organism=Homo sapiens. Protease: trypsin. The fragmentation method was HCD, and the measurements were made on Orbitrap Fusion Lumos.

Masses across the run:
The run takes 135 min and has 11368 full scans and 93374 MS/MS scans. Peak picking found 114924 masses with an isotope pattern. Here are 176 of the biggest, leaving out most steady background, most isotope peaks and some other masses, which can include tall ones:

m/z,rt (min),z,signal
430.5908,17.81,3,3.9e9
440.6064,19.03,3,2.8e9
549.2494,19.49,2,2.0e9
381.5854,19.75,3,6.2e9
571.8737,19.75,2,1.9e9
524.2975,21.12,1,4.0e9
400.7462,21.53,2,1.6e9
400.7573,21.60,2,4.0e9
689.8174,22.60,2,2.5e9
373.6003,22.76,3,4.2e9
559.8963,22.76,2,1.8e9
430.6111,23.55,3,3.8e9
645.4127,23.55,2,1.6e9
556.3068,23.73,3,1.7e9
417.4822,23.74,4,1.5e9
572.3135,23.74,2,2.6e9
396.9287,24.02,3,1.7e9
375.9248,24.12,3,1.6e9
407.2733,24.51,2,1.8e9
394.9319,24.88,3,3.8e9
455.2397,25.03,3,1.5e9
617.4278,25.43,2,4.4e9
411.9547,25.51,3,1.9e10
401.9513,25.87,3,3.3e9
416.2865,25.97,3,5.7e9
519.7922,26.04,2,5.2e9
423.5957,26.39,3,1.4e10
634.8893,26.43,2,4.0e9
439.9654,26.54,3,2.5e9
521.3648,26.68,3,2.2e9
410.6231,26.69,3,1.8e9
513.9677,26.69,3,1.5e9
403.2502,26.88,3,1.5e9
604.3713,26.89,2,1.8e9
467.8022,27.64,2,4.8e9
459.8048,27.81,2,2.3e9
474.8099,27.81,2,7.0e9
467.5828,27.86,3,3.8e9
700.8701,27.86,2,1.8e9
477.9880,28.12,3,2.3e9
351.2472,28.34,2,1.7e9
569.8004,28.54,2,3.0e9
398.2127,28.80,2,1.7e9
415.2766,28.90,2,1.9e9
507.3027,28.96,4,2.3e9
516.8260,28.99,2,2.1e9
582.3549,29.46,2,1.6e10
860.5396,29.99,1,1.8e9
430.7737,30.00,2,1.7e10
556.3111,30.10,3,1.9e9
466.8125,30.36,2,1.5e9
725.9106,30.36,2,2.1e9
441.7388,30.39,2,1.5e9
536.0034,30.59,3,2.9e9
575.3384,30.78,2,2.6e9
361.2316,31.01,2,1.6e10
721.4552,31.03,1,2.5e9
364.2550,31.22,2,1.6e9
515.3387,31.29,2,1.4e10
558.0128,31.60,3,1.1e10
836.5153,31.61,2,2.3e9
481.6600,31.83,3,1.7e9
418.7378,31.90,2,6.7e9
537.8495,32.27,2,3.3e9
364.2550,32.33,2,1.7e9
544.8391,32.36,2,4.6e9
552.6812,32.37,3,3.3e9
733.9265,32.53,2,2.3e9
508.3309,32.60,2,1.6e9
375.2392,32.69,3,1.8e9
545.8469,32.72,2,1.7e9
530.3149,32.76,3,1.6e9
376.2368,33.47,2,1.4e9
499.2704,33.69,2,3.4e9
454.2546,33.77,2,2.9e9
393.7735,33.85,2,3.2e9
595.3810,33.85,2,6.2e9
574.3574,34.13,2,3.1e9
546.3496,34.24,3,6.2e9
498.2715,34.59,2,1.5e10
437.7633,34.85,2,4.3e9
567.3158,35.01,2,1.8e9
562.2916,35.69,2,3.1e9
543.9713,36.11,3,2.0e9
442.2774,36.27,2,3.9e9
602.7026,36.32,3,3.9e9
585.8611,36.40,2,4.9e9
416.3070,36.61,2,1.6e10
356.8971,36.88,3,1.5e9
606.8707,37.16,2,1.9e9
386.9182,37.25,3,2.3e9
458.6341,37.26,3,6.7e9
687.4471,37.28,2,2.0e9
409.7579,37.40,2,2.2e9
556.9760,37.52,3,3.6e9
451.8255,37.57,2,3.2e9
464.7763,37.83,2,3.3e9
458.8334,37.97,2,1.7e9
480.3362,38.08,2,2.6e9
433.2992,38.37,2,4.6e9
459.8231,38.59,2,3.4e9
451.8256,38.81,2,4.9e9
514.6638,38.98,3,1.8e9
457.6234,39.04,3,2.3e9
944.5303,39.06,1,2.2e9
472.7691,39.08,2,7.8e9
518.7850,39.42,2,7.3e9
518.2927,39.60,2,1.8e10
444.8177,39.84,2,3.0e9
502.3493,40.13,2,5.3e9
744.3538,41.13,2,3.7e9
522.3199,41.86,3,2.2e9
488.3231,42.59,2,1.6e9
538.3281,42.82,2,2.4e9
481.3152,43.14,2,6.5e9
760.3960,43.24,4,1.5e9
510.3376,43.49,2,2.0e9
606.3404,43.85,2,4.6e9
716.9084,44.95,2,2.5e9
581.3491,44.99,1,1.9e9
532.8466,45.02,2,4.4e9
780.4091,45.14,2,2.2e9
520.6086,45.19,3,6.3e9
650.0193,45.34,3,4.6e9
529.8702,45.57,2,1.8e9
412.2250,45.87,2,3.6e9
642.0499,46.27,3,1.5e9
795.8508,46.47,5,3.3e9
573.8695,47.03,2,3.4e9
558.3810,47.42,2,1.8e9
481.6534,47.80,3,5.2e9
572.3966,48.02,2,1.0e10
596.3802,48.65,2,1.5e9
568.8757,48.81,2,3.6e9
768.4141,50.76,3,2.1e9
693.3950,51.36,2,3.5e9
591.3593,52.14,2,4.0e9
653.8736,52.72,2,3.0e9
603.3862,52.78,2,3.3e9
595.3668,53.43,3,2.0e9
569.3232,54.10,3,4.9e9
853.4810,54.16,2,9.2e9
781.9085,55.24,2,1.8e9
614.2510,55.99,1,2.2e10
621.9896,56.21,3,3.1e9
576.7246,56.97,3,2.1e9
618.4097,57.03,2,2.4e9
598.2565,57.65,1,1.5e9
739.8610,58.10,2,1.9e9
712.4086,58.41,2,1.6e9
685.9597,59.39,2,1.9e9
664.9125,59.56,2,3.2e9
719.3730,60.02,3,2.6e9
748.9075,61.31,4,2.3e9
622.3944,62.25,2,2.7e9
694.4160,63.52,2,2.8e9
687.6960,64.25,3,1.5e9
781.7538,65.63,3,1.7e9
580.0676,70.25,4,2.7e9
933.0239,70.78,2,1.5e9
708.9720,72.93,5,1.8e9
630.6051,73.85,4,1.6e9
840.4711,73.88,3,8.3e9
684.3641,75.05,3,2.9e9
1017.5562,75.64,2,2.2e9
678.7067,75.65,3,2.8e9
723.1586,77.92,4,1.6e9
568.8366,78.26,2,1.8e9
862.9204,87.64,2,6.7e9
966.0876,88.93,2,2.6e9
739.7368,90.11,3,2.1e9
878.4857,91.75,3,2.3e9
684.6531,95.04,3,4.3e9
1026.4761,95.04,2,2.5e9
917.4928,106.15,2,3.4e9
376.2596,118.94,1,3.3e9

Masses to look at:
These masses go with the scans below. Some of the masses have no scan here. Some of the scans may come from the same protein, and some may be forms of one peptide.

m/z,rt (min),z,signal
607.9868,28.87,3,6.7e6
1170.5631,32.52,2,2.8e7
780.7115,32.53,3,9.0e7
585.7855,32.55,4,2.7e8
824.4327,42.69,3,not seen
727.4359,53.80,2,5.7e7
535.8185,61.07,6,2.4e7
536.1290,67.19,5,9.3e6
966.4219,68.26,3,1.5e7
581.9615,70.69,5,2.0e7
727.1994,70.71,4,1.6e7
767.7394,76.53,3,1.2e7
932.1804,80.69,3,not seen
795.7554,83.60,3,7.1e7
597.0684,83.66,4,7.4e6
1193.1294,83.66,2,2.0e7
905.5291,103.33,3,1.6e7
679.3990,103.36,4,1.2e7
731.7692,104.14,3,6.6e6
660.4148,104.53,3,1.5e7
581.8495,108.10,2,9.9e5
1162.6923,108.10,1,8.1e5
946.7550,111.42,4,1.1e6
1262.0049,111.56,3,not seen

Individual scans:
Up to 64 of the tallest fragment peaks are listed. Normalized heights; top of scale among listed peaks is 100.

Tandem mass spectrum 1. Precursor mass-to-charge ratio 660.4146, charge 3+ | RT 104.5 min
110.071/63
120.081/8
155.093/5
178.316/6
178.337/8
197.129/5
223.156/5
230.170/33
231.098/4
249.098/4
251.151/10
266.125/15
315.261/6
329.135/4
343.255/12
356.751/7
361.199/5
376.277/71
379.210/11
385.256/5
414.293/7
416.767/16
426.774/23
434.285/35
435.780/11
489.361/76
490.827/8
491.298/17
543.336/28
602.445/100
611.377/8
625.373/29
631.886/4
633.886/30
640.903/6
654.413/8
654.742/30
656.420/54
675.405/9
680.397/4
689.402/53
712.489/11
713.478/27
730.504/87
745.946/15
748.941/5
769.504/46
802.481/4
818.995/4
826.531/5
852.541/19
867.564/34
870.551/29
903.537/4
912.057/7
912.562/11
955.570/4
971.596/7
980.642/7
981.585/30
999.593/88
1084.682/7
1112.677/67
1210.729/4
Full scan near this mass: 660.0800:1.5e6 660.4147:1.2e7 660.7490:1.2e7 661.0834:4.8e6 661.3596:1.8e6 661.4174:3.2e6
Rank 1: [+229.1629]-IAELLTELHQLIK[+229.1629], 99%
Protein: SAGA-associated factor 29 (SGF29, Q96ES7)
Peak annotations: [(602.445, "y3"), (999.593, "b7"), (730.504, "y4"), (489.361, "y2"), (376.277, "y1"), (1112.677, "b8"), (110.071, "imm(H)"), (656.420, "b4"), (689.402, "b10^2+"), (769.504, "b5"), (434.285, "y5^2+"), (867.564, "y5"), (230.170, "whole tag"), (981.585, "b7-H2O"), (654.742, "p-NH3^3+"), (625.373, "b9^2+"), (870.551, "b6"), (543.336, "b3"), (713.478, "y4-NH3"), (852.541, "b6-H2O"), (266.125, "HQ internal"), (745.946, "b11^2+"), (343.255, "b1"), (712.489, "y4-H2O"), (379.210, "LHQ internal"), (251.151, "LH internal"), (490.827, "y6^2+"), (654.413, "p-H2O^3+"), (971.596, "a7"), (980.642, "y6"), (1084.682, "a8"), (414.293, "b2"), (315.261, "a1"), (223.156, "LH-CO internal"), (818.995, "y12^2+"), (680.397, "b10-H2O^2+"), (231.098, "TE internal"), (1210.729, "y8"), (802.481, "b12^2+")]

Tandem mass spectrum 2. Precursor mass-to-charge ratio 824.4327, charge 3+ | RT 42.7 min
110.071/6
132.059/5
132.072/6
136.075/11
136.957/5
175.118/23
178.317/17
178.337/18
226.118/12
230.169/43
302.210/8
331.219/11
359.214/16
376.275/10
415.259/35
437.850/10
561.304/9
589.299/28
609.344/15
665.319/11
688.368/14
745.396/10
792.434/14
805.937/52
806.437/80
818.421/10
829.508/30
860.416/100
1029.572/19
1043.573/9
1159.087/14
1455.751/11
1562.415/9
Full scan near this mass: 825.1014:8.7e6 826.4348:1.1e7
Rank 1: [+229.1629]-ETEVGDPAGNELAEPEAK[+229.1629]R picked at isotope +1, 99%
Protein: tRNA-dihydrouridine(47) synthase [NAD(P)(+)]-like (DUS3L, Q96G46)
Peak annotations: [(860.416, "b6"), (806.437, "y13^2+ iso1"), (805.937, "y13^2+"), (230.169, "whole tag"), (415.259, "y5^2+"), (829.508, "y5"), (589.299, "b3"), (175.118, "y1"), (1029.572, "y7"), (359.214, "b1"), (688.368, "b4"), (226.118, "PAG internal"), (331.219, "a1"), (745.396, "b5"), (818.421, "p-NH3^3+"), (561.304, "a3"), (302.210, "y3^2+")]

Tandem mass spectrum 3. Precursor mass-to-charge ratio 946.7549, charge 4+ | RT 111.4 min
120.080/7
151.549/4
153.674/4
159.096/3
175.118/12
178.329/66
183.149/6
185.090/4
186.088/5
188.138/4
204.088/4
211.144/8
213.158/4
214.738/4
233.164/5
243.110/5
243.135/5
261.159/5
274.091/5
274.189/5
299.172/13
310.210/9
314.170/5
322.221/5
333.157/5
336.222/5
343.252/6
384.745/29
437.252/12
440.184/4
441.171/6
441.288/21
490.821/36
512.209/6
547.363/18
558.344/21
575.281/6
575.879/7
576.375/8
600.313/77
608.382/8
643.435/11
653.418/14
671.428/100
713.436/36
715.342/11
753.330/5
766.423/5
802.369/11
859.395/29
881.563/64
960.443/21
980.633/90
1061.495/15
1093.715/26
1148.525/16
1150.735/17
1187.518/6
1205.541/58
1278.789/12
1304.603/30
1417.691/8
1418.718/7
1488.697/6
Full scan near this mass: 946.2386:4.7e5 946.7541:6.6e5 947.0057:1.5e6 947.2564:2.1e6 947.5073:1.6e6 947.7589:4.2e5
Rank 1: [+229.1629]-IQSIPLVIGQFLEAVDQNTAIVGSTTGSN[+0.9840]YYVR, 99%
Protein: 26S proteasome regulatory subunit 6B (PSMC4, P43686)
Peak annotations: [(671.428, "b4"), (980.633, "b7"), (600.313, "y4"), (881.563, "b6"), (1205.541, "y11"), (1304.603, "y12"), (859.395, "y7"), (1093.715, "b8"), (558.344, "b3"), (960.443, "y8"), (1150.735, "b9"), (1148.525, "y10"), (1061.495, "y9"), (653.418, "b4-H2O"), (299.172, "IGQ internal"), (175.118, "y1"), (437.252, "y3"), (1278.789, "b10"), (643.435, "a4"), (715.342, "y5"), (802.369, "y6"), (310.210, "PLV internal"), (1417.691, "y13"), (211.144, "IP internal"), (120.080, "imm(F)"), (343.252, "b1"), (183.149, "IP-CO internal"), (1187.518, "y11-H2O"), (333.157, "GQF internal"), (274.189, "y2"), (186.088, "GQ internal"), (243.135, "LE internal"), (233.164, "FL-CO internal"), (314.170, "LEA internal"), (261.159, "FL internal"), (243.110, "QN internal"), (213.158, "LV internal")]

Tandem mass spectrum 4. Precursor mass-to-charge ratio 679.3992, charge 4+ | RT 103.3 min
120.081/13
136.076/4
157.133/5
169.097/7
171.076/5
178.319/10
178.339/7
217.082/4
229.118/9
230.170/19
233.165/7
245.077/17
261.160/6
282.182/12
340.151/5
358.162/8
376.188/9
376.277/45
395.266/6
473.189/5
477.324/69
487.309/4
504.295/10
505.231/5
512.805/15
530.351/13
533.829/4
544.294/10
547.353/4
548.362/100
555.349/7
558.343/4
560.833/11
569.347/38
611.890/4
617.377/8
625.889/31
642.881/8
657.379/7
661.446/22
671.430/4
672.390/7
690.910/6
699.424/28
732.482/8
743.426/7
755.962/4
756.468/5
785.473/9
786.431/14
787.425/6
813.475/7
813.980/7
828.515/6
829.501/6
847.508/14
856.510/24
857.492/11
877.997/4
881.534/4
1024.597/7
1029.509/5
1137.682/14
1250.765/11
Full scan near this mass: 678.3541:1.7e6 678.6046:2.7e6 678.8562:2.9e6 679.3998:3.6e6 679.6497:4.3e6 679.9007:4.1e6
Rank 1: LAK[+229.1629]ENAPAIIFIDEIDAIATK[+229.1629], 99%
Protein: 26S proteasome regulatory subunit 6B (PSMC4, P43686)
Peak annotations: [(548.362, "y3"), (477.324, "y2"), (376.277, "y1"), (569.347, "b9^2+"), (625.889, "b10^2+"), (699.424, "b11^2+"), (856.510, "b6"), (661.446, "y4"), (230.170, "whole tag"), (245.077, "DE internal"), (512.805, "b8^2+"), (847.508, "y6"), (1137.682, "b9"), (530.351, "y3-H2O"), (120.081, "imm(F)"), (282.182, "PAI internal"), (560.833, "b9-NH3^2+"), (1250.765, "b10"), (504.295, "b8-NH3^2+"), (785.473, "b5"), (376.188, "FID internal"), (229.118, "ID internal"), (617.377, "b10-NH3^2+"), (358.162, "IDE internal"), (732.482, "y5"), (233.165, "IF-CO internal"), (169.097, "AP internal"), (813.980, "b13^2+ iso1"), (1024.597, "b8"), (672.390, "AK[+229.1629]EN internal"), (813.475, "b13^2+"), (261.160, "IF internal"), (690.910, "b11-NH3^2+"), (395.266, "PAII internal"), (829.501, "y6-H2O"), (828.515, "a6"), (157.133, "a2"), (505.231, "FIDE internal"), (473.189, "DEID internal"), (340.151, "IDE-H2O internal"), (756.468, "b12^2+ iso1"), (217.082, "DE-CO internal"), (877.997, "b14^2+"), (671.430, "b4"), (755.962, "b12^2+"), (487.309, "K[+229.1629]E internal"), (558.343, "AK[+229.1629]E internal")]

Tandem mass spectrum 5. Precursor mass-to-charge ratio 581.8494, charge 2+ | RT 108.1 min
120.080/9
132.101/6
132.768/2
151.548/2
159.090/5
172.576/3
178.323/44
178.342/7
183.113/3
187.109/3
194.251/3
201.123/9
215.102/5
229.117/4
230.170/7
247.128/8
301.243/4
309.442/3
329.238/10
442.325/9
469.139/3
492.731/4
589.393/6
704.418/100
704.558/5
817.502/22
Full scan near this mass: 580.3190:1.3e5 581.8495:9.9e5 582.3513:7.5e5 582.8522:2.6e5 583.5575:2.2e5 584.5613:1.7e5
Rank 1: [+229.1629]-VIFDIVDL, 99%
Protein: Aldo-keto reductase family 1 member C3 (AKR1C3, P42330)
Peak annotations: [(704.418, "b4"), (817.502, "b5"), (329.238, "b1"), (442.325, "b2"), (120.080, "imm(F)"), (247.128, "y2"), (230.170, "whole tag"), (589.393, "b3"), (132.101, "y1"), (215.102, "VD internal"), (229.117, "y2-H2O"), (301.243, "a1"), (187.109, "VD-CO internal")]

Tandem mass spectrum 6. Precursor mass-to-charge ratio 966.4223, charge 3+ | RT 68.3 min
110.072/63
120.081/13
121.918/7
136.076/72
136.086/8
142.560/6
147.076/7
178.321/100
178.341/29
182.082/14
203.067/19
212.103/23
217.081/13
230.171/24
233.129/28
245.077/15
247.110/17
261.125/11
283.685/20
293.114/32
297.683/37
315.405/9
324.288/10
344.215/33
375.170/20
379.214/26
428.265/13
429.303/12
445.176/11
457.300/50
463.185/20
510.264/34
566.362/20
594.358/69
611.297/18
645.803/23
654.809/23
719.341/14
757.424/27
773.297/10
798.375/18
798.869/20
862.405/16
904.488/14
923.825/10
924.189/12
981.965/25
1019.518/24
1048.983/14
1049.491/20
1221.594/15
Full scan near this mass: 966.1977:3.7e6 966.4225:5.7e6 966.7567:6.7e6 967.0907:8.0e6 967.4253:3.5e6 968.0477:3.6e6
Rank 1: [+229.1629]-NLHYFN[+0.9840]SDSFASHPNYPYSDEY, 90%
Protein: Aldo-keto reductase family 1 member C3 (AKR1C3, P42330)
Peak annotations: [(136.076, "imm(Y)"), (594.358, "b3"), (110.072, "imm(H)"), (457.300, "b2"), (297.683, "b3^2+"), (510.264, "b6^2+"), (344.215, "b1"), (293.114, "y2-H2O"), (233.129, "YP-CO internal"), (757.424, "b4"), (379.214, "b4^2+"), (230.171, "whole tag"), (1019.518, "b6"), (212.103, "PN internal"), (645.803, "b9-H2O^2+"), (654.809, "b9^2+"), (798.869, "b12-NH3^2+"), (375.170, "PNY internal"), (566.362, "a3"), (463.185, "PYSD internal"), (203.067, "N[+0.9840]S internal"), (798.375, "b12-H2O^2+"), (611.297, "b8^2+"), (245.077, "DE internal"), (719.341, "b10-H2O^2+"), (904.488, "b5"), (182.082, "y1"), (217.081, "DE-CO internal"), (120.081, "imm(F)"), (429.303, "a2"), (261.125, "YP internal"), (773.297, "y6")]

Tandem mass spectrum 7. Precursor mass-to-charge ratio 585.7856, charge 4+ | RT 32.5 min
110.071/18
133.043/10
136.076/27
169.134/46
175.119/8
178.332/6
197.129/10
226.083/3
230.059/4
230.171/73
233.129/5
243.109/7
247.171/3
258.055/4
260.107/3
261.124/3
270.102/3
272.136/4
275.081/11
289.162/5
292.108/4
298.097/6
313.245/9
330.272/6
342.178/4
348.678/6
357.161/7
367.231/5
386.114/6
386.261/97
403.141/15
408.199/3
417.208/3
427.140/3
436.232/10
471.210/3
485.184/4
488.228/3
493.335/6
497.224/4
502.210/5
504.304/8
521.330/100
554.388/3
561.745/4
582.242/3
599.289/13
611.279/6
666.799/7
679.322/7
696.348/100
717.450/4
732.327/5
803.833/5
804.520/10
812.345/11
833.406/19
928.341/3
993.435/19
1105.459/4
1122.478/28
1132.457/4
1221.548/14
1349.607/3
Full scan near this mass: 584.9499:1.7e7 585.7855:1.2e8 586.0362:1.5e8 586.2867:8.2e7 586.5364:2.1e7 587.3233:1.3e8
Rank 1: YK[+229.1629]PVC[+57.0215]NQVEC[+57.0215]HPYFNR, 99%
Protein: Aldo-keto reductase family 1 member C3 (AKR1C3, P42330)
Peak annotations: [(521.330, "b2"), (696.348, "y5"), (230.171, "whole tag"), (169.134, "PV-CO internal"), (1122.478, "y8"), (136.076, "imm(Y)"), (993.435, "y7"), (833.406, "y6"), (110.071, "imm(H)"), (403.141, "C[+57.0215]NQ internal"), (1221.548, "y9"), (599.289, "y4"), (275.081, "C[+57.0215]N internal"), (812.345, "y12^2+"), (436.232, "y3"), (197.129, "PV internal"), (133.043, "imm(C(cam))"), (175.119, "y1"), (504.304, "b2-NH3"), (679.322, "y5-NH3"), (666.799, "y10-NH3^2+"), (243.109, "NQ internal"), (357.161, "PVC[+57.0215] internal"), (611.279, "y9^2+"), (298.097, "C[+57.0215]H internal"), (493.335, "a2"), (348.678, "y5^2+"), (732.327, "y11^2+"), (289.162, "y2"), (803.833, "y12-NH3^2+"), (233.129, "PY-CO internal"), (502.210, "VC[+57.0215]NQ internal"), (272.136, "y2-NH3"), (1105.459, "y8-NH3"), (497.224, "y7^2+"), (717.450, "b4"), (342.178, "NQV internal"), (561.745, "y8^2+"), (554.388, "K[+229.1629]PV internal"), (417.208, "y6^2+"), (261.124, "PY internal"), (1349.607, "y10"), (260.107, "VC[+57.0215] internal"), (270.102, "C[+57.0215]H-CO internal"), (427.140, "EC[+57.0215]H internal")]

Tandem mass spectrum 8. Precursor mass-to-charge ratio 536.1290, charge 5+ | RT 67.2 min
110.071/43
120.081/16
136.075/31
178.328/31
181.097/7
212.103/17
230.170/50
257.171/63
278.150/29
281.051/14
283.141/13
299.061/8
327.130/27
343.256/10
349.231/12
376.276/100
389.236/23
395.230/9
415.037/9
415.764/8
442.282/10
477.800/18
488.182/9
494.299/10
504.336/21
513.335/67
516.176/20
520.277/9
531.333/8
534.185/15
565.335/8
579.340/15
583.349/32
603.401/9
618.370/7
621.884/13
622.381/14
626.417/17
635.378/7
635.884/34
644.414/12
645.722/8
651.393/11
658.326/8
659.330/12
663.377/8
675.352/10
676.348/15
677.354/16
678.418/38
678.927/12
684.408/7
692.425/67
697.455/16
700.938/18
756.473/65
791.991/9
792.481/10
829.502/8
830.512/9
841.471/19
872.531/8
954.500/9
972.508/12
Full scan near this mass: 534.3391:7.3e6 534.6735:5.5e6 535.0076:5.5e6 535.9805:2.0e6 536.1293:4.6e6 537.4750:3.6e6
Rank 1: ILSTIDRELLK[+229.1629]PNASVALHK[+229.1629], 90%
Protein: 26S proteasome regulatory subunit 6B (PSMC4, P43686)
Peak annotations: [(376.276, "y1"), (513.335, "y2"), (756.473, "b11^2+"), (257.171, "y2^2+"), (230.170, "whole tag"), (110.071, "imm(H)"), (583.349, "y9^2+"), (389.236, "y9^3+"), (477.800, "y7^2+"), (626.417, "y3"), (697.455, "y4"), (283.141, "PNA internal"), (349.231, "y4^2+"), (442.282, "y6^2+"), (684.408, "b17^3+")]

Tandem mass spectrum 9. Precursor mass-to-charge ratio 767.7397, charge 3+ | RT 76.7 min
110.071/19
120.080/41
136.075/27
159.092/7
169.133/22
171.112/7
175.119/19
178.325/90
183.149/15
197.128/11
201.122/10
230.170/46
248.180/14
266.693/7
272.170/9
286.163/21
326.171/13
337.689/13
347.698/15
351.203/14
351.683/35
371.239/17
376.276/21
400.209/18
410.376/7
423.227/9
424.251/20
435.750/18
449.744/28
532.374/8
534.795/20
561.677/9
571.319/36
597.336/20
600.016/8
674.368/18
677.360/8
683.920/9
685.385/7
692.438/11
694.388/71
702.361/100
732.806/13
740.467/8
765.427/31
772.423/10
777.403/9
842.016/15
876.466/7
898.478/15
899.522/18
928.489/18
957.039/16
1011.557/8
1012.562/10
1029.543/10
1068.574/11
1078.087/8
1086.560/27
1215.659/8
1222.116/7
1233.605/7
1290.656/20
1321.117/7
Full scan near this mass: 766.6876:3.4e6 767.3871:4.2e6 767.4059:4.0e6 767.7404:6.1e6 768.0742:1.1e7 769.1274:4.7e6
Rank 1: [+229.1629]-GHFMPVLGFGTYAPPEVPR, 99%
Protein: Aldo-keto reductase family 1 member C3 (AKR1C3, P42330) (or a close relative)
Peak annotations: [(702.361, "b4"), (694.388, "y6"), (230.170, "whole tag"), (120.080, "imm(F)"), (571.319, "b3"), (351.683, "b4^2+"), (765.427, "y7"), (449.744, "b6^2+"), (136.075, "imm(Y)"), (1086.560, "y10"), (169.133, "PV-CO internal"), (286.163, "b3^2+"), (424.251, "b2"), (597.336, "y5"), (1290.656, "y12"), (534.795, "b8^2+"), (110.071, "imm(H)"), (175.119, "y1"), (400.209, "b5^2+"), (674.368, "a4"), (928.489, "y8"), (371.239, "y3"), (347.698, "y6^2+"), (898.478, "b6"), (326.171, "PEV internal"), (197.128, "PV internal"), (1068.574, "b8"), (1012.562, "b7 iso1"), (1029.543, "y9"), (423.227, "PPEV internal"), (272.170, "y2"), (1215.659, "b9"), (1011.557, "b7"), (677.360, "y6-NH3"), (171.112, "LG internal")]

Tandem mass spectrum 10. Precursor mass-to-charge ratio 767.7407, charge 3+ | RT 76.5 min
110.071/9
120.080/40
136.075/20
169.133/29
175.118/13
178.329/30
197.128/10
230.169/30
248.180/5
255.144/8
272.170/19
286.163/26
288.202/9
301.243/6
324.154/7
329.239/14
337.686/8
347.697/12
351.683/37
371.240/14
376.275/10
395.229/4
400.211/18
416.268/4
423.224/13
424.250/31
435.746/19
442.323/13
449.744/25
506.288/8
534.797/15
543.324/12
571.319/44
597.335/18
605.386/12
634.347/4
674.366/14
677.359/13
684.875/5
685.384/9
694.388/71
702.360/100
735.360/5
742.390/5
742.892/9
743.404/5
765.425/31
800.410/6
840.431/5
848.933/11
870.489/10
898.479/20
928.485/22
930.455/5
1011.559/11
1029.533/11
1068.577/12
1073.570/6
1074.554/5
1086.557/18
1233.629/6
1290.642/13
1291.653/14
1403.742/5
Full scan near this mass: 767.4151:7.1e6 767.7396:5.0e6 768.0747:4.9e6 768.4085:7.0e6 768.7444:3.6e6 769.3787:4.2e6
The same precursor as scan 9 and at about the same time. The peaks in common include scan 9's y5, y6, y6^2+, y7, y8, y9, y10 and y12.
Rank 1: [+229.1629]-GHFMPVLGFGTYAPPEVPR, 99%
Protein: Aldo-keto reductase family 1 member C3 (AKR1C3, P42330) (or a close relative)
Peak annotations: [(702.360, "b4"), (694.388, "y6"), (571.319, "b3"), (120.080, "imm(F)"), (351.683, "b4^2+"), (765.425, "y7"), (424.250, "b2"), (230.169, "whole tag"), (169.133, "PV-CO internal"), (286.163, "b3^2+"), (449.744, "b6^2+"), (928.485, "y8"), (136.075, "imm(Y)"), (898.479, "b6"), (272.170, "y2"), (400.211, "b5^2+"), (1086.557, "y10"), (597.335, "y5"), (534.797, "b8^2+"), (674.366, "a4"), (1291.653, "y12 iso1"), (371.240, "y3"), (423.224, "PPEV internal"), (175.118, "y1"), (677.359, "y6-NH3"), (1290.642, "y12"), (347.697, "y6^2+"), (1068.577, "b8"), (543.324, "a3"), (1011.559, "b7"), (1029.533, "y9"), (870.489, "a6"), (197.128, "PV internal"), (110.071, "imm(H)"), (742.892, "y14-H2O^2+"), (506.288, "b7^2+"), (255.144, "y2-NH3"), (324.154, "PPE internal"), (1233.629, "y11"), (1403.742, "y13")]

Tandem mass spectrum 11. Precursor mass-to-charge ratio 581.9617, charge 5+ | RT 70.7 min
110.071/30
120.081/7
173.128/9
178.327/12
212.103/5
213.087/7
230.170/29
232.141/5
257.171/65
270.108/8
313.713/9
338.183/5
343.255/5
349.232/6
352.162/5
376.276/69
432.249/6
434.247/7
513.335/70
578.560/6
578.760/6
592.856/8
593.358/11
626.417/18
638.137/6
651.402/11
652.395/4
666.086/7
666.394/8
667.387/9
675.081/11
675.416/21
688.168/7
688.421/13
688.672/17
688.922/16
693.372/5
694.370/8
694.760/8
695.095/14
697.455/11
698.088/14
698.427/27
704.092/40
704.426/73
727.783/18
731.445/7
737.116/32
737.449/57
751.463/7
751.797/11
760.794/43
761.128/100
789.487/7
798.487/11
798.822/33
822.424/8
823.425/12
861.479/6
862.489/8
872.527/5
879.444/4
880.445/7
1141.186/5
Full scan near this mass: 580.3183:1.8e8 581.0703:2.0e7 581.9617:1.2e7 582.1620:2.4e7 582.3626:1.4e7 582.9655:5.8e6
Against scan 8, the neutral mass is about 229.16 Da heavier. Shared peaks include that scan's y1, y2, y2^2+, y3, y4 and y4^2+. Shifted by that mass, divided by the ion's charge: scan 8's b17^3+ to 760.794.
Rank 1: [+229.1629]-ILSTIDRELLK[+229.1629]PNASVALHK[+229.1629], 90%
Protein: 26S proteasome regulatory subunit 6B (PSMC4, P43686)
Peak annotations: [(761.128, "b17^3+ iso1"), (704.426, "b15^3+ iso1"), (513.335, "y2"), (376.276, "y1"), (257.171, "y2^2+"), (737.449, "b16^3+ iso1"), (760.794, "b17^3+"), (704.092, "b15^3+"), (737.116, "b16^3+"), (110.071, "imm(H)"), (230.170, "whole tag"), (675.416, "b14^3+ iso1"), (626.417, "y3"), (651.402, "b13^3+"), (675.081, "b14^3+"), (697.455, "y4"), (798.487, "b18^3+"), (313.713, "y3^2+"), (578.560, "p-NH3^5+"), (578.760, "p-NH3^5+ iso1"), (349.232, "y4^2+"), (872.527, "b6"), (343.255, "b1")]

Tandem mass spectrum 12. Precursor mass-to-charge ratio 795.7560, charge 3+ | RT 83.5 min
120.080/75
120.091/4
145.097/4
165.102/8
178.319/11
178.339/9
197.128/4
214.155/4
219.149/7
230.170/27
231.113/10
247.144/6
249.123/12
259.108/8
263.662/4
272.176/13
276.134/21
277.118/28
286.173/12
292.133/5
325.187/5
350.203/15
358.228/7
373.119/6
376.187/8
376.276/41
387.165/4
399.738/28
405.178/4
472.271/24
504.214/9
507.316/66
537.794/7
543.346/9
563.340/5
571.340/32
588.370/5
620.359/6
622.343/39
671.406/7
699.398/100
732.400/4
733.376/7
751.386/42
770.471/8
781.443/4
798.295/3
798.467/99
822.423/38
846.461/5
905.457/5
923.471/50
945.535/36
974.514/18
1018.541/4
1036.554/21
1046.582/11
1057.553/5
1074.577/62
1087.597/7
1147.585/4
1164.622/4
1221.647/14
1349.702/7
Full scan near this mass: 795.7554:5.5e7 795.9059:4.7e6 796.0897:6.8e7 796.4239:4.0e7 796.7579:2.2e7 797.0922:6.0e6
Rank 1: [+229.1629]-QNVQVFEFQLTAEDMK[+229.1629], 99%
Protein: Aldo-keto reductase family 1 member C3 (AKR1C3, P42330)
Peak annotations: [(699.398, "b4"), (798.467, "b5"), (120.080, "imm(F)"), (507.316, "y2"), (1074.577, "b7"), (923.471, "y6"), (751.386, "y4"), (376.276, "y1"), (622.343, "y3"), (822.423, "y5"), (945.535, "b6"), (571.340, "b3"), (277.118, "FE internal"), (230.170, "whole tag"), (472.271, "b2"), (1036.554, "y7"), (276.134, "FQ internal"), (1221.647, "b8"), (286.173, "LTA internal"), (249.123, "FE-CO internal"), (1046.582, "a7"), (543.346, "a3"), (259.108, "FE-H2O internal"), (770.471, "a5"), (376.187, "VFE internal"), (219.149, "VF-CO internal"), (671.406, "a4"), (358.228, "b1"), (733.376, "y4-H2O"), (1349.702, "b9"), (247.144, "VF internal"), (1057.553, "b7-NH3"), (905.457, "y6-H2O"), (405.178, "EFQ internal"), (1018.541, "y7-H2O"), (387.165, "EFQ-H2O internal"), (781.443, "b5-NH3"), (1147.585, "y8-NH3"), (1164.622, "y8")]

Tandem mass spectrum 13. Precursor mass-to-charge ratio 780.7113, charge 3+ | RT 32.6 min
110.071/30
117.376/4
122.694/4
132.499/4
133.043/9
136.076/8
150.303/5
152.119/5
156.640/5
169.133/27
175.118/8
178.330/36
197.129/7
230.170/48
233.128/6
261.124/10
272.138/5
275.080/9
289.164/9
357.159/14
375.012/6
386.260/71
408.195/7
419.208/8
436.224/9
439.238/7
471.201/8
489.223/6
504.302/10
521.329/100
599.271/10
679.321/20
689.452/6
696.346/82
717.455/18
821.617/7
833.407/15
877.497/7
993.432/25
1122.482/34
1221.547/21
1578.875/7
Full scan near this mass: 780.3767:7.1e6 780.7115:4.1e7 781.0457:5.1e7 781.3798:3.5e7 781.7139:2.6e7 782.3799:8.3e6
The same neutral mass as scan 7, in a different charge state and at about the same time. The peaks in common include scan 7's y1, y2, y3, y5, y6, y7, y8 and y9.
Rank 1: YK[+229.1629]PVC[+57.0215]NQVEC[+57.0215]HPYFNR, 99%
Protein: Aldo-keto reductase family 1 member C3 (AKR1C3, P42330)
Peak annotations: [(521.329, "b2"), (696.346, "y5"), (230.170, "whole tag"), (1122.482, "y8"), (110.071, "imm(H)"), (169.133, "PV-CO internal"), (993.432, "y7"), (1221.547, "y9"), (679.321, "y5-NH3"), (717.455, "b4"), (833.407, "y6"), (357.159, "PVC[+57.0215] internal"), (261.124, "PY internal"), (504.302, "b2-NH3"), (275.080, "C[+57.0215]N internal"), (133.043, "imm(C(cam))"), (289.164, "y2"), (436.224, "y3"), (175.118, "y1"), (471.201, "PVC[+57.0215]N internal"), (136.076, "imm(Y)"), (419.208, "y3-NH3"), (877.497, "b5"), (439.238, "b5^2+"), (197.129, "PV internal"), (408.195, "PYF internal"), (689.452, "a4"), (233.128, "PY-CO internal"), (272.138, "y2-NH3")]

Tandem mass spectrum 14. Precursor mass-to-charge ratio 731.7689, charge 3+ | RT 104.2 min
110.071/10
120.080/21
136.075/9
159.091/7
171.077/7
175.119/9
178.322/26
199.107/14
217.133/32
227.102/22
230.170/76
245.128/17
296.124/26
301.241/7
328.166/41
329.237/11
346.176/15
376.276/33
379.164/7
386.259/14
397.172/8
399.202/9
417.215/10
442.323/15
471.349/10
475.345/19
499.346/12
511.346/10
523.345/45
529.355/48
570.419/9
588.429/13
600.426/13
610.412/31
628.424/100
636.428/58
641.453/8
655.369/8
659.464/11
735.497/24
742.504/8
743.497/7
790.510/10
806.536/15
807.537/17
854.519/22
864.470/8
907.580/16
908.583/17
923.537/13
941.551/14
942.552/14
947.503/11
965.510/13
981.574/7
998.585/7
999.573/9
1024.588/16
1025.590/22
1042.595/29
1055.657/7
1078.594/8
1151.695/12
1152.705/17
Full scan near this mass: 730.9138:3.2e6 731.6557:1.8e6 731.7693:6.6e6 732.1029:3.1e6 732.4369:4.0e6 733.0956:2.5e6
Rank 1: [+229.1629]-VLSVPESTPFTAVLK[+229.1629]F, 99%
Protein: Ubiquitin-fold modifier 1 (UFM1, P61960)
Peak annotations: [(628.424, "b4"), (230.170, "whole tag"), (636.428, "y3"), (529.355, "b3"), (523.345, "y2"), (328.166, "TPF-H2O internal"), (217.133, "PF-CO internal"), (610.412, "b4-H2O"), (1042.595, "b8"), (735.497, "y4"), (854.519, "b6"), (227.102, "PE internal"), (120.080, "imm(F)"), (908.583, "y6 iso1"), (245.128, "PF internal"), (907.580, "y6"), (1024.588, "b8-H2O"), (442.323, "b2"), (346.176, "TPF internal"), (806.536, "y5"), (942.552, "b7 iso1"), (941.551, "b7"), (199.107, "TP internal"), (600.426, "a4"), (923.537, "b7-H2O"), (1151.695, "y8"), (329.237, "b1"), (471.349, "LK[+229.1629] internal"), (511.346, "b3-H2O"), (417.215, "PFTA internal"), (570.419, "VLK[+229.1629] internal"), (641.453, "AVLK[+229.1629] internal"), (301.241, "a1")]

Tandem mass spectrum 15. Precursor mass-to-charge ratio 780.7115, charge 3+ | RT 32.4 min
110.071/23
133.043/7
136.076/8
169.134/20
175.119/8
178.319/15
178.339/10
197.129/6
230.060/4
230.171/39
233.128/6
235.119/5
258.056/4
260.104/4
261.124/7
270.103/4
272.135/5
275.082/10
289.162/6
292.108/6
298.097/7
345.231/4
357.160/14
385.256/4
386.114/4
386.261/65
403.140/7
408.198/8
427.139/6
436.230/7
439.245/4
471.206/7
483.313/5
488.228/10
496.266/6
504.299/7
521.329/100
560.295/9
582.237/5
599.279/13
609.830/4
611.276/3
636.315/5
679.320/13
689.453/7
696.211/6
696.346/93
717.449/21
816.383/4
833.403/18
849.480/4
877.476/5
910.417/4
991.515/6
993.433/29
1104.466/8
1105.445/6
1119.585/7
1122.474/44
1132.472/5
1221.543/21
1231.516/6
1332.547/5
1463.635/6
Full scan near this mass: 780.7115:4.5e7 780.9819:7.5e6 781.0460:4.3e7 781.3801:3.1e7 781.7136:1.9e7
The same precursor as scan 13 and at about the same time. Recurring here: that scan's y1, y2, y3, y5, y6, y7, y8 and y9.
Rank 1: YK[+229.1629]PVC[+57.0215]NQVEC[+57.0215]HPYFNR, 99%
Protein: Aldo-keto reductase family 1 member C3 (AKR1C3, P42330)
Peak annotations: [(521.329, "b2"), (696.346, "y5"), (1122.474, "y8"), (230.171, "whole tag"), (993.433, "y7"), (110.071, "imm(H)"), (1221.543, "y9"), (717.449, "b4"), (169.134, "PV-CO internal"), (833.403, "y6"), (357.160, "PVC[+57.0215] internal"), (679.320, "y5-NH3"), (275.082, "C[+57.0215]N internal"), (560.295, "b7^2+"), (175.119, "y1"), (136.076, "imm(Y)"), (1104.466, "y8-H2O"), (298.097, "C[+57.0215]H internal"), (436.230, "y3"), (403.140, "C[+57.0215]NQ internal"), (133.043, "imm(C(cam))"), (689.453, "a4"), (504.299, "b2-NH3"), (1119.585, "b7"), (261.124, "PY internal"), (1105.445, "y8-NH3"), (991.515, "b6"), (496.266, "b6^2+"), (1463.635, "y11"), (197.129, "PV internal"), (233.128, "PY-CO internal"), (289.162, "y2"), (427.139, "EC[+57.0215]H internal"), (272.135, "y2-NH3"), (877.476, "b5"), (235.119, "HP internal"), (260.104, "VC[+57.0215] internal"), (609.830, "b8^2+"), (270.103, "C[+57.0215]H-CO internal"), (816.383, "y6-NH3"), (849.480, "a5"), (439.245, "b5^2+"), (611.276, "y9^2+")]

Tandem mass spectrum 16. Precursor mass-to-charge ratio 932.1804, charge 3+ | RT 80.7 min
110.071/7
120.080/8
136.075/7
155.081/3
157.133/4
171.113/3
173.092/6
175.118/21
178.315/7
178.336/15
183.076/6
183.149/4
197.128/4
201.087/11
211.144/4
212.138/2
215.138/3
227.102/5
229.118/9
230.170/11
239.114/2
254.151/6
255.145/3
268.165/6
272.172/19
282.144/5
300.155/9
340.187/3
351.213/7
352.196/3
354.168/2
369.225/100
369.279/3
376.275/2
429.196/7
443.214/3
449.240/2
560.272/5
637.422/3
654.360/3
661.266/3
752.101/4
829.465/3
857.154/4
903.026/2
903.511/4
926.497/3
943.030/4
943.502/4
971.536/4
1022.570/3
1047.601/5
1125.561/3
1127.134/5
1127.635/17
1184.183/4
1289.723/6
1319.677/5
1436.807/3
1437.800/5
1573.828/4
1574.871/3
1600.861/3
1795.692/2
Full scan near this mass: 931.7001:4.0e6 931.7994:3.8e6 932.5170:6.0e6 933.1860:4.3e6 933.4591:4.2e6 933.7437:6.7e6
Rank 1: EAVELPLTHFELYK[+229.1629]QIGIDPPR, 99%
Protein: 26S proteasome regulatory subunit 6B (PSMC4, P43686)
Peak annotations: [(369.225, "y3"), (175.118, "y1"), (272.172, "y2"), (201.087, "b2"), (230.170, "whole tag"), (229.118, "VE internal"), (300.155, "b3"), (120.080, "imm(F)"), (429.196, "b4"), (136.075, "imm(Y)"), (351.213, "y3-H2O"), (110.071, "imm(H)"), (183.076, "b2-H2O"), (173.092, "a2"), (1127.134, "y17^2+"), (282.144, "b3-H2O"), (971.536, "y14^2+"), (211.144, "LP internal"), (197.128, "LT-H2O internal"), (183.149, "LP-CO internal"), (926.497, "p-NH3^3+"), (255.145, "y2-NH3"), (352.196, "y3-NH3"), (829.465, "y12^2+"), (215.138, "LT internal"), (654.360, "y6"), (171.113, "AV internal"), (340.187, "ELP internal"), (239.114, "TH internal")]

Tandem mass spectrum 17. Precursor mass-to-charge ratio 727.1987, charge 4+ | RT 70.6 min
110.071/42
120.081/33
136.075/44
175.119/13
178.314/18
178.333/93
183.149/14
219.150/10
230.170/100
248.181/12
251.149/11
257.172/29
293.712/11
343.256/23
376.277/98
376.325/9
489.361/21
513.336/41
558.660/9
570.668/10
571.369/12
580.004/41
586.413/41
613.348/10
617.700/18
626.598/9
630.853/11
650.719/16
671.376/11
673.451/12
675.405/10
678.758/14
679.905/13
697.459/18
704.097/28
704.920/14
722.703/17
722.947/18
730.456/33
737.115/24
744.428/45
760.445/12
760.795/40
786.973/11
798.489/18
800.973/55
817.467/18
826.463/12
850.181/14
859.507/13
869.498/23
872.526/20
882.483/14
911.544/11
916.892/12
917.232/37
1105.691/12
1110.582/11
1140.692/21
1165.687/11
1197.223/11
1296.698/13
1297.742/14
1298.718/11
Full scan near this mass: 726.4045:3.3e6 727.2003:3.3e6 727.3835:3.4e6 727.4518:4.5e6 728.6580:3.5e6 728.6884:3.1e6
The same neutral mass as scan 11, at another charge and at about the same time. The peaks in common include scan 11's b15^3+, b16^3+, b17^3+, b18^3+, y1, y2, y2^2+ and y4.
Rank 1: [+229.1629]-ILSTIDRELLK[+229.1629]PNASVALHK[+229.1629], 90%
Protein: 26S proteasome regulatory subunit 6B (PSMC4, P43686)
Peak annotations: [(230.170, "whole tag"), (376.277, "y1"), (110.071, "imm(H)"), (513.336, "y2"), (760.795, "b17^3+"), (257.172, "y2^2+"), (704.097, "b15^3+"), (737.115, "b16^3+"), (343.256, "b1"), (1140.692, "b17^2+"), (872.526, "b6"), (798.489, "b18^3+"), (697.459, "y4"), (722.947, "p-NH3^4+"), (722.703, "p-H2O^4+"), (678.758, "y14^3+"), (1165.687, "y9"), (1197.223, "b18^2+")]

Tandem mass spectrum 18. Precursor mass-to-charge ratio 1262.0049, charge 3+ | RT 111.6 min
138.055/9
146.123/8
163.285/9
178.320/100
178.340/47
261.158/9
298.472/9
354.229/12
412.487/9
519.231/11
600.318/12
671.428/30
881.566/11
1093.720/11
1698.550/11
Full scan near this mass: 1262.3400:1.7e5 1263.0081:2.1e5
Rank 1: [+229.1629]-IQSIPLVIGQFLEAVDQNTAIVGSTTGSN[+0.9840]YYVR, 40% or [+229.1629]-IQSIPLVIGQFLEAVDQN[+0.9840]TAIVGSTTGSNYYVR, 10%
Protein: 26S proteasome regulatory subunit 6B (PSMC4, P43686), if the peptide is right
Peak annotations, taking the likeliest candidate: [(671.428, "b4"), (600.318, "y4"), (1093.720, "b8"), (881.566, "b6")]

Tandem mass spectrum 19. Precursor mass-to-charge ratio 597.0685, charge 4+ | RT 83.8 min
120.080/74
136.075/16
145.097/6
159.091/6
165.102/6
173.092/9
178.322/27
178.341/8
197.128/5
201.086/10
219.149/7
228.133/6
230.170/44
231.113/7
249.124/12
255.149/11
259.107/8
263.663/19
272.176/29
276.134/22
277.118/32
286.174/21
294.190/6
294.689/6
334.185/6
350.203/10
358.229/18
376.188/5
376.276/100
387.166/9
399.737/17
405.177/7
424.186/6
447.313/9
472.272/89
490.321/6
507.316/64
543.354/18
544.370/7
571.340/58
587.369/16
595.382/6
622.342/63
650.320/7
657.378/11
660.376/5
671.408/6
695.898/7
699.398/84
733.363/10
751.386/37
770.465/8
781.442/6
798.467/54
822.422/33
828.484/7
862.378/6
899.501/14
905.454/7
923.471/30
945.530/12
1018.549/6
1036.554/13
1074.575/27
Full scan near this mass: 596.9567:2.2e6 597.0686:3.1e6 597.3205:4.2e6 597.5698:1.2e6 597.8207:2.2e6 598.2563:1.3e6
Same neutral mass as scan 12, at another charge and at about the same time. Shared peaks include that scan's b7, y1, y2, y3, y4, y5, y6 and y7.
Rank 1: [+229.1629]-QNVQVFEFQLTAEDMK[+229.1629], 99%
Protein: Aldo-keto reductase family 1 member C3 (AKR1C3, P42330)
Peak annotations: [(376.276, "y1"), (472.272, "b2"), (699.398, "b4"), (120.080, "imm(F)"), (507.316, "y2"), (622.342, "y3"), (571.340, "b3"), (798.467, "b5"), (230.170, "whole tag"), (751.386, "y4"), (822.422, "y5"), (277.118, "FE internal"), (923.471, "y6"), (1074.575, "b7"), (276.134, "FQ internal"), (286.174, "LTA internal"), (358.229, "b1"), (1036.554, "y7"), (945.530, "b6"), (249.124, "FE-CO internal"), (201.086, "AE internal"), (173.092, "TA internal"), (387.166, "EFQ-H2O internal"), (259.107, "FE-H2O internal"), (905.454, "y6-H2O"), (405.177, "EFQ internal"), (671.408, "a4"), (228.133, "VQ internal"), (145.097, "TA-CO internal"), (781.442, "b5-NH3"), (424.186, "FEF internal"), (1018.549, "y7-H2O"), (376.188, "VFE internal")]

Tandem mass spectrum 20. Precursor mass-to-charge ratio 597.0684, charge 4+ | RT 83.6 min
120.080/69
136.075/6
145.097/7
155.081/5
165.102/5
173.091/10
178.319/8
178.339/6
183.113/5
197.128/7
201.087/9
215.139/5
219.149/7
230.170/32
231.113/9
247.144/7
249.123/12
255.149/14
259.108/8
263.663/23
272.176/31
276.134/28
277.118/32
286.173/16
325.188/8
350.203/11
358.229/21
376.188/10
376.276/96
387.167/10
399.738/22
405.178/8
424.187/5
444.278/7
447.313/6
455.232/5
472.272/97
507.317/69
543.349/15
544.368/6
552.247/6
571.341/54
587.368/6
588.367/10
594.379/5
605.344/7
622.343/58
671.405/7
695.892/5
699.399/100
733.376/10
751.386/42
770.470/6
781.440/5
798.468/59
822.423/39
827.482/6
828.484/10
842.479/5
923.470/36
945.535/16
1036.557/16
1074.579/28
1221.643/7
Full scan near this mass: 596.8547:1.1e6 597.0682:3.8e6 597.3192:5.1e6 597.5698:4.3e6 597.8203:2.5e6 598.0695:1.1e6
Same precursor as scan 19 and at about the same time. The peaks in common include that scan's b7, y1, y2, y3, y4, y5, y6 and y7.
Rank 1: [+229.1629]-QNVQVFEFQLTAEDMK[+229.1629], 99%
Protein: Aldo-keto reductase family 1 member C3 (AKR1C3, P42330)
Peak annotations: [(699.399, "b4"), (472.272, "b2"), (376.276, "y1"), (507.317, "y2"), (120.080, "imm(F)"), (798.468, "b5"), (622.343, "y3"), (571.341, "b3"), (751.386, "y4"), (822.423, "y5"), (923.470, "y6"), (277.118, "FE internal"), (230.170, "whole tag"), (276.134, "FQ internal"), (1074.579, "b7"), (358.229, "b1"), (945.535, "b6"), (1036.557, "y7"), (543.349, "a3"), (249.123, "FE-CO internal"), (173.091, "TA internal"), (376.188, "VFE internal"), (733.376, "y4-H2O"), (387.167, "EFQ-H2O internal"), (201.087, "AE internal"), (405.178, "EFQ internal"), (259.108, "FE-H2O internal"), (145.097, "TA-CO internal"), (671.405, "a4"), (1221.643, "b8"), (247.144, "VF internal"), (219.149, "VF-CO internal"), (197.128, "LT-H2O internal"), (444.278, "a2"), (552.247, "FEFQ internal"), (770.470, "a5"), (424.187, "FEF internal"), (781.440, "b5-NH3"), (155.081, "TA-H2O internal"), (215.139, "LT internal")]

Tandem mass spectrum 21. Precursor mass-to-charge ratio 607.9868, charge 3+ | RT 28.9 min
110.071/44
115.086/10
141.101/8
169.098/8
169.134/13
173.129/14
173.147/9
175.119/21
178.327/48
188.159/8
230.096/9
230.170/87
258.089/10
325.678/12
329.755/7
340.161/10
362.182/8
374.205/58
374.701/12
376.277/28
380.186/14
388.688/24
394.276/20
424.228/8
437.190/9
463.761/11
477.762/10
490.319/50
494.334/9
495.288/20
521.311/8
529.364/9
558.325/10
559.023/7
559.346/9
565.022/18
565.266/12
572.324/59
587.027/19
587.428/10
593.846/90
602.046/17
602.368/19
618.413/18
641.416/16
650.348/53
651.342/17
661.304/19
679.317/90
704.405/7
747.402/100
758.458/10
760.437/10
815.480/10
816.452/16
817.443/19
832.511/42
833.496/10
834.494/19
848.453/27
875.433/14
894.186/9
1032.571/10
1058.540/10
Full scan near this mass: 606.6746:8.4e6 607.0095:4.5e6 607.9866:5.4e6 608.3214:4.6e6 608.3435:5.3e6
Rank 1: no reliable match

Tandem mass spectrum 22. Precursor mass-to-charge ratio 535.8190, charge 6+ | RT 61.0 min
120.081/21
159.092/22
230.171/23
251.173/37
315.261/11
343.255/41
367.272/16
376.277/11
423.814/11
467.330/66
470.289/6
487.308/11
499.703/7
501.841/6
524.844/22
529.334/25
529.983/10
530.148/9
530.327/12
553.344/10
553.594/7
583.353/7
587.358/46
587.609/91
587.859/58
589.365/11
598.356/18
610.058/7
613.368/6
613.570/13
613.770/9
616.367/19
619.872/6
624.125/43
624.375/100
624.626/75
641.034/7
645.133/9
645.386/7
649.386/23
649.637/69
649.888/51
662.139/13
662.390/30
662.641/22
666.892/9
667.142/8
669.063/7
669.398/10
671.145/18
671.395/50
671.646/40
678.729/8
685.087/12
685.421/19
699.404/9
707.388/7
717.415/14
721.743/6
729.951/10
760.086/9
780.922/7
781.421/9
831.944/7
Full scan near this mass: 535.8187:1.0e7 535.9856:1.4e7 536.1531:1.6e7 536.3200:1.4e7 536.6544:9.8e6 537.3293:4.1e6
Rank 1: [+229.1629]-LWSTFHRPELVRPALEN[+0.9840]SLK[+229.1629]K[+229.1629], 95%
Protein: Aldo-keto reductase family 1 member C3 (AKR1C3, P42330)
Peak annotations: [(467.330, "y4^2+"), (343.255, "b1"), (529.334, "b2"), (230.171, "whole tag"), (159.092, "imm(W)"), (524.844, "y5^2+"), (120.081, "imm(F)"), (616.367, "b3"), (685.421, "y14^3+ iso1"), (598.356, "b3-H2O"), (367.272, "y2^2+"), (717.415, "b4"), (685.087, "y14^3+"), (315.261, "a1"), (423.814, "y3^2+"), (376.277, "y1"), (589.365, "y6^2+"), (729.951, "y9^2+"), (699.404, "b4-H2O")]

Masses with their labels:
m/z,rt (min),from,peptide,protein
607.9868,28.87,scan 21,unknown,-
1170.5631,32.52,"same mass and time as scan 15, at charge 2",YK[+229.1629]PVC[+57.0215]NQVEC[+57.0215]HPYFNR,AKR1C3
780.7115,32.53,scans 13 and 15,YK[+229.1629]PVC[+57.0215]NQVEC[+57.0215]HPYFNR,AKR1C3
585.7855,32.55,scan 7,YK[+229.1629]PVC[+57.0215]NQVEC[+57.0215]HPYFNR,AKR1C3
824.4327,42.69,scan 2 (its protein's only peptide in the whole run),[+229.1629]-ETEVGDPAGNELAEPEAK[+229.1629]R picked at isotope +1,DUS3L (rests on one peptide)
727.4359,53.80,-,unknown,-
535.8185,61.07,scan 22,[+229.1629]-LWSTFHRPELVRPALEN[+0.9840]SLK[+229.1629]K[+229.1629],AKR1C3
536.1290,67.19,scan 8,ILSTIDRELLK[+229.1629]PNASVALHK[+229.1629],PSMC4
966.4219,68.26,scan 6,[+229.1629]-NLHYFN[+0.9840]SDSFASHPNYPYSDEY,AKR1C3
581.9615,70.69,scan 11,[+229.1629]-ILSTIDRELLK[+229.1629]PNASVALHK[+229.1629],PSMC4
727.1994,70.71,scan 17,[+229.1629]-ILSTIDRELLK[+229.1629]PNASVALHK[+229.1629],PSMC4
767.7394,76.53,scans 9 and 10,[+229.1629]-GHFMPVLGFGTYAPPEVPR,AKR1C3 (or a close relative)
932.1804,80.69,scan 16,EAVELPLTHFELYK[+229.1629]QIGIDPPR,PSMC4
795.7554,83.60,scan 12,[+229.1629]-QNVQVFEFQLTAEDMK[+229.1629],AKR1C3
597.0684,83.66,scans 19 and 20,[+229.1629]-QNVQVFEFQLTAEDMK[+229.1629],AKR1C3
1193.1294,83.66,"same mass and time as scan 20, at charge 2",[+229.1629]-QNVQVFEFQLTAEDMK[+229.1629],AKR1C3
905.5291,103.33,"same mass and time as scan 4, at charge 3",LAK[+229.1629]ENAPAIIFIDEIDAIATK[+229.1629],PSMC4
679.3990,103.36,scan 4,LAK[+229.1629]ENAPAIIFIDEIDAIATK[+229.1629],PSMC4
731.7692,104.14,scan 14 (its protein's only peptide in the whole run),[+229.1629]-VLSVPESTPFTAVLK[+229.1629]F,UFM1 (rests on one peptide)
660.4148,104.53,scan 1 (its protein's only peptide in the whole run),[+229.1629]-IAELLTELHQLIK[+229.1629],SGF29 (rests on one peptide)
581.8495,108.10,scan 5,[+229.1629]-VIFDIVDL,AKR1C3
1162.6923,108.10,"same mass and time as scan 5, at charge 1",[+229.1629]-VIFDIVDL,AKR1C3
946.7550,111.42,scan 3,[+229.1629]-IQSIPLVIGQFLEAVDQNTAIVGSTTGSN[+0.9840]YYVR,PSMC4
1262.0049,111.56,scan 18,[+229.1629]-IQSIPLVIGQFLEAVDQNTAIVGSTTGSN[+0.9840]YYVR (only a guess),"PSMC4, if the peptide is right"

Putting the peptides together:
- Scans 3, 4, 8, 11, 16 and 17: 4 peptides of 26S proteasome regulatory subunit 6B (PSMC4, P43686). These scans cover residues 82-134, 179-200 and 253-273 of its 418 residues. Scan 18 may belong here too.
- Scans 5, 6, 7, 9, 10, 12, 13, 15, 19, 20 and 22: 6 peptides of Aldo-keto reductase family 1 member C3 (AKR1C3, P42330). These scans cover residues 13-31, 85-105, 137-144, 184-199, 279-294 and 302-323 of its 323 residues. 1 of the peptides could also come from a close relative.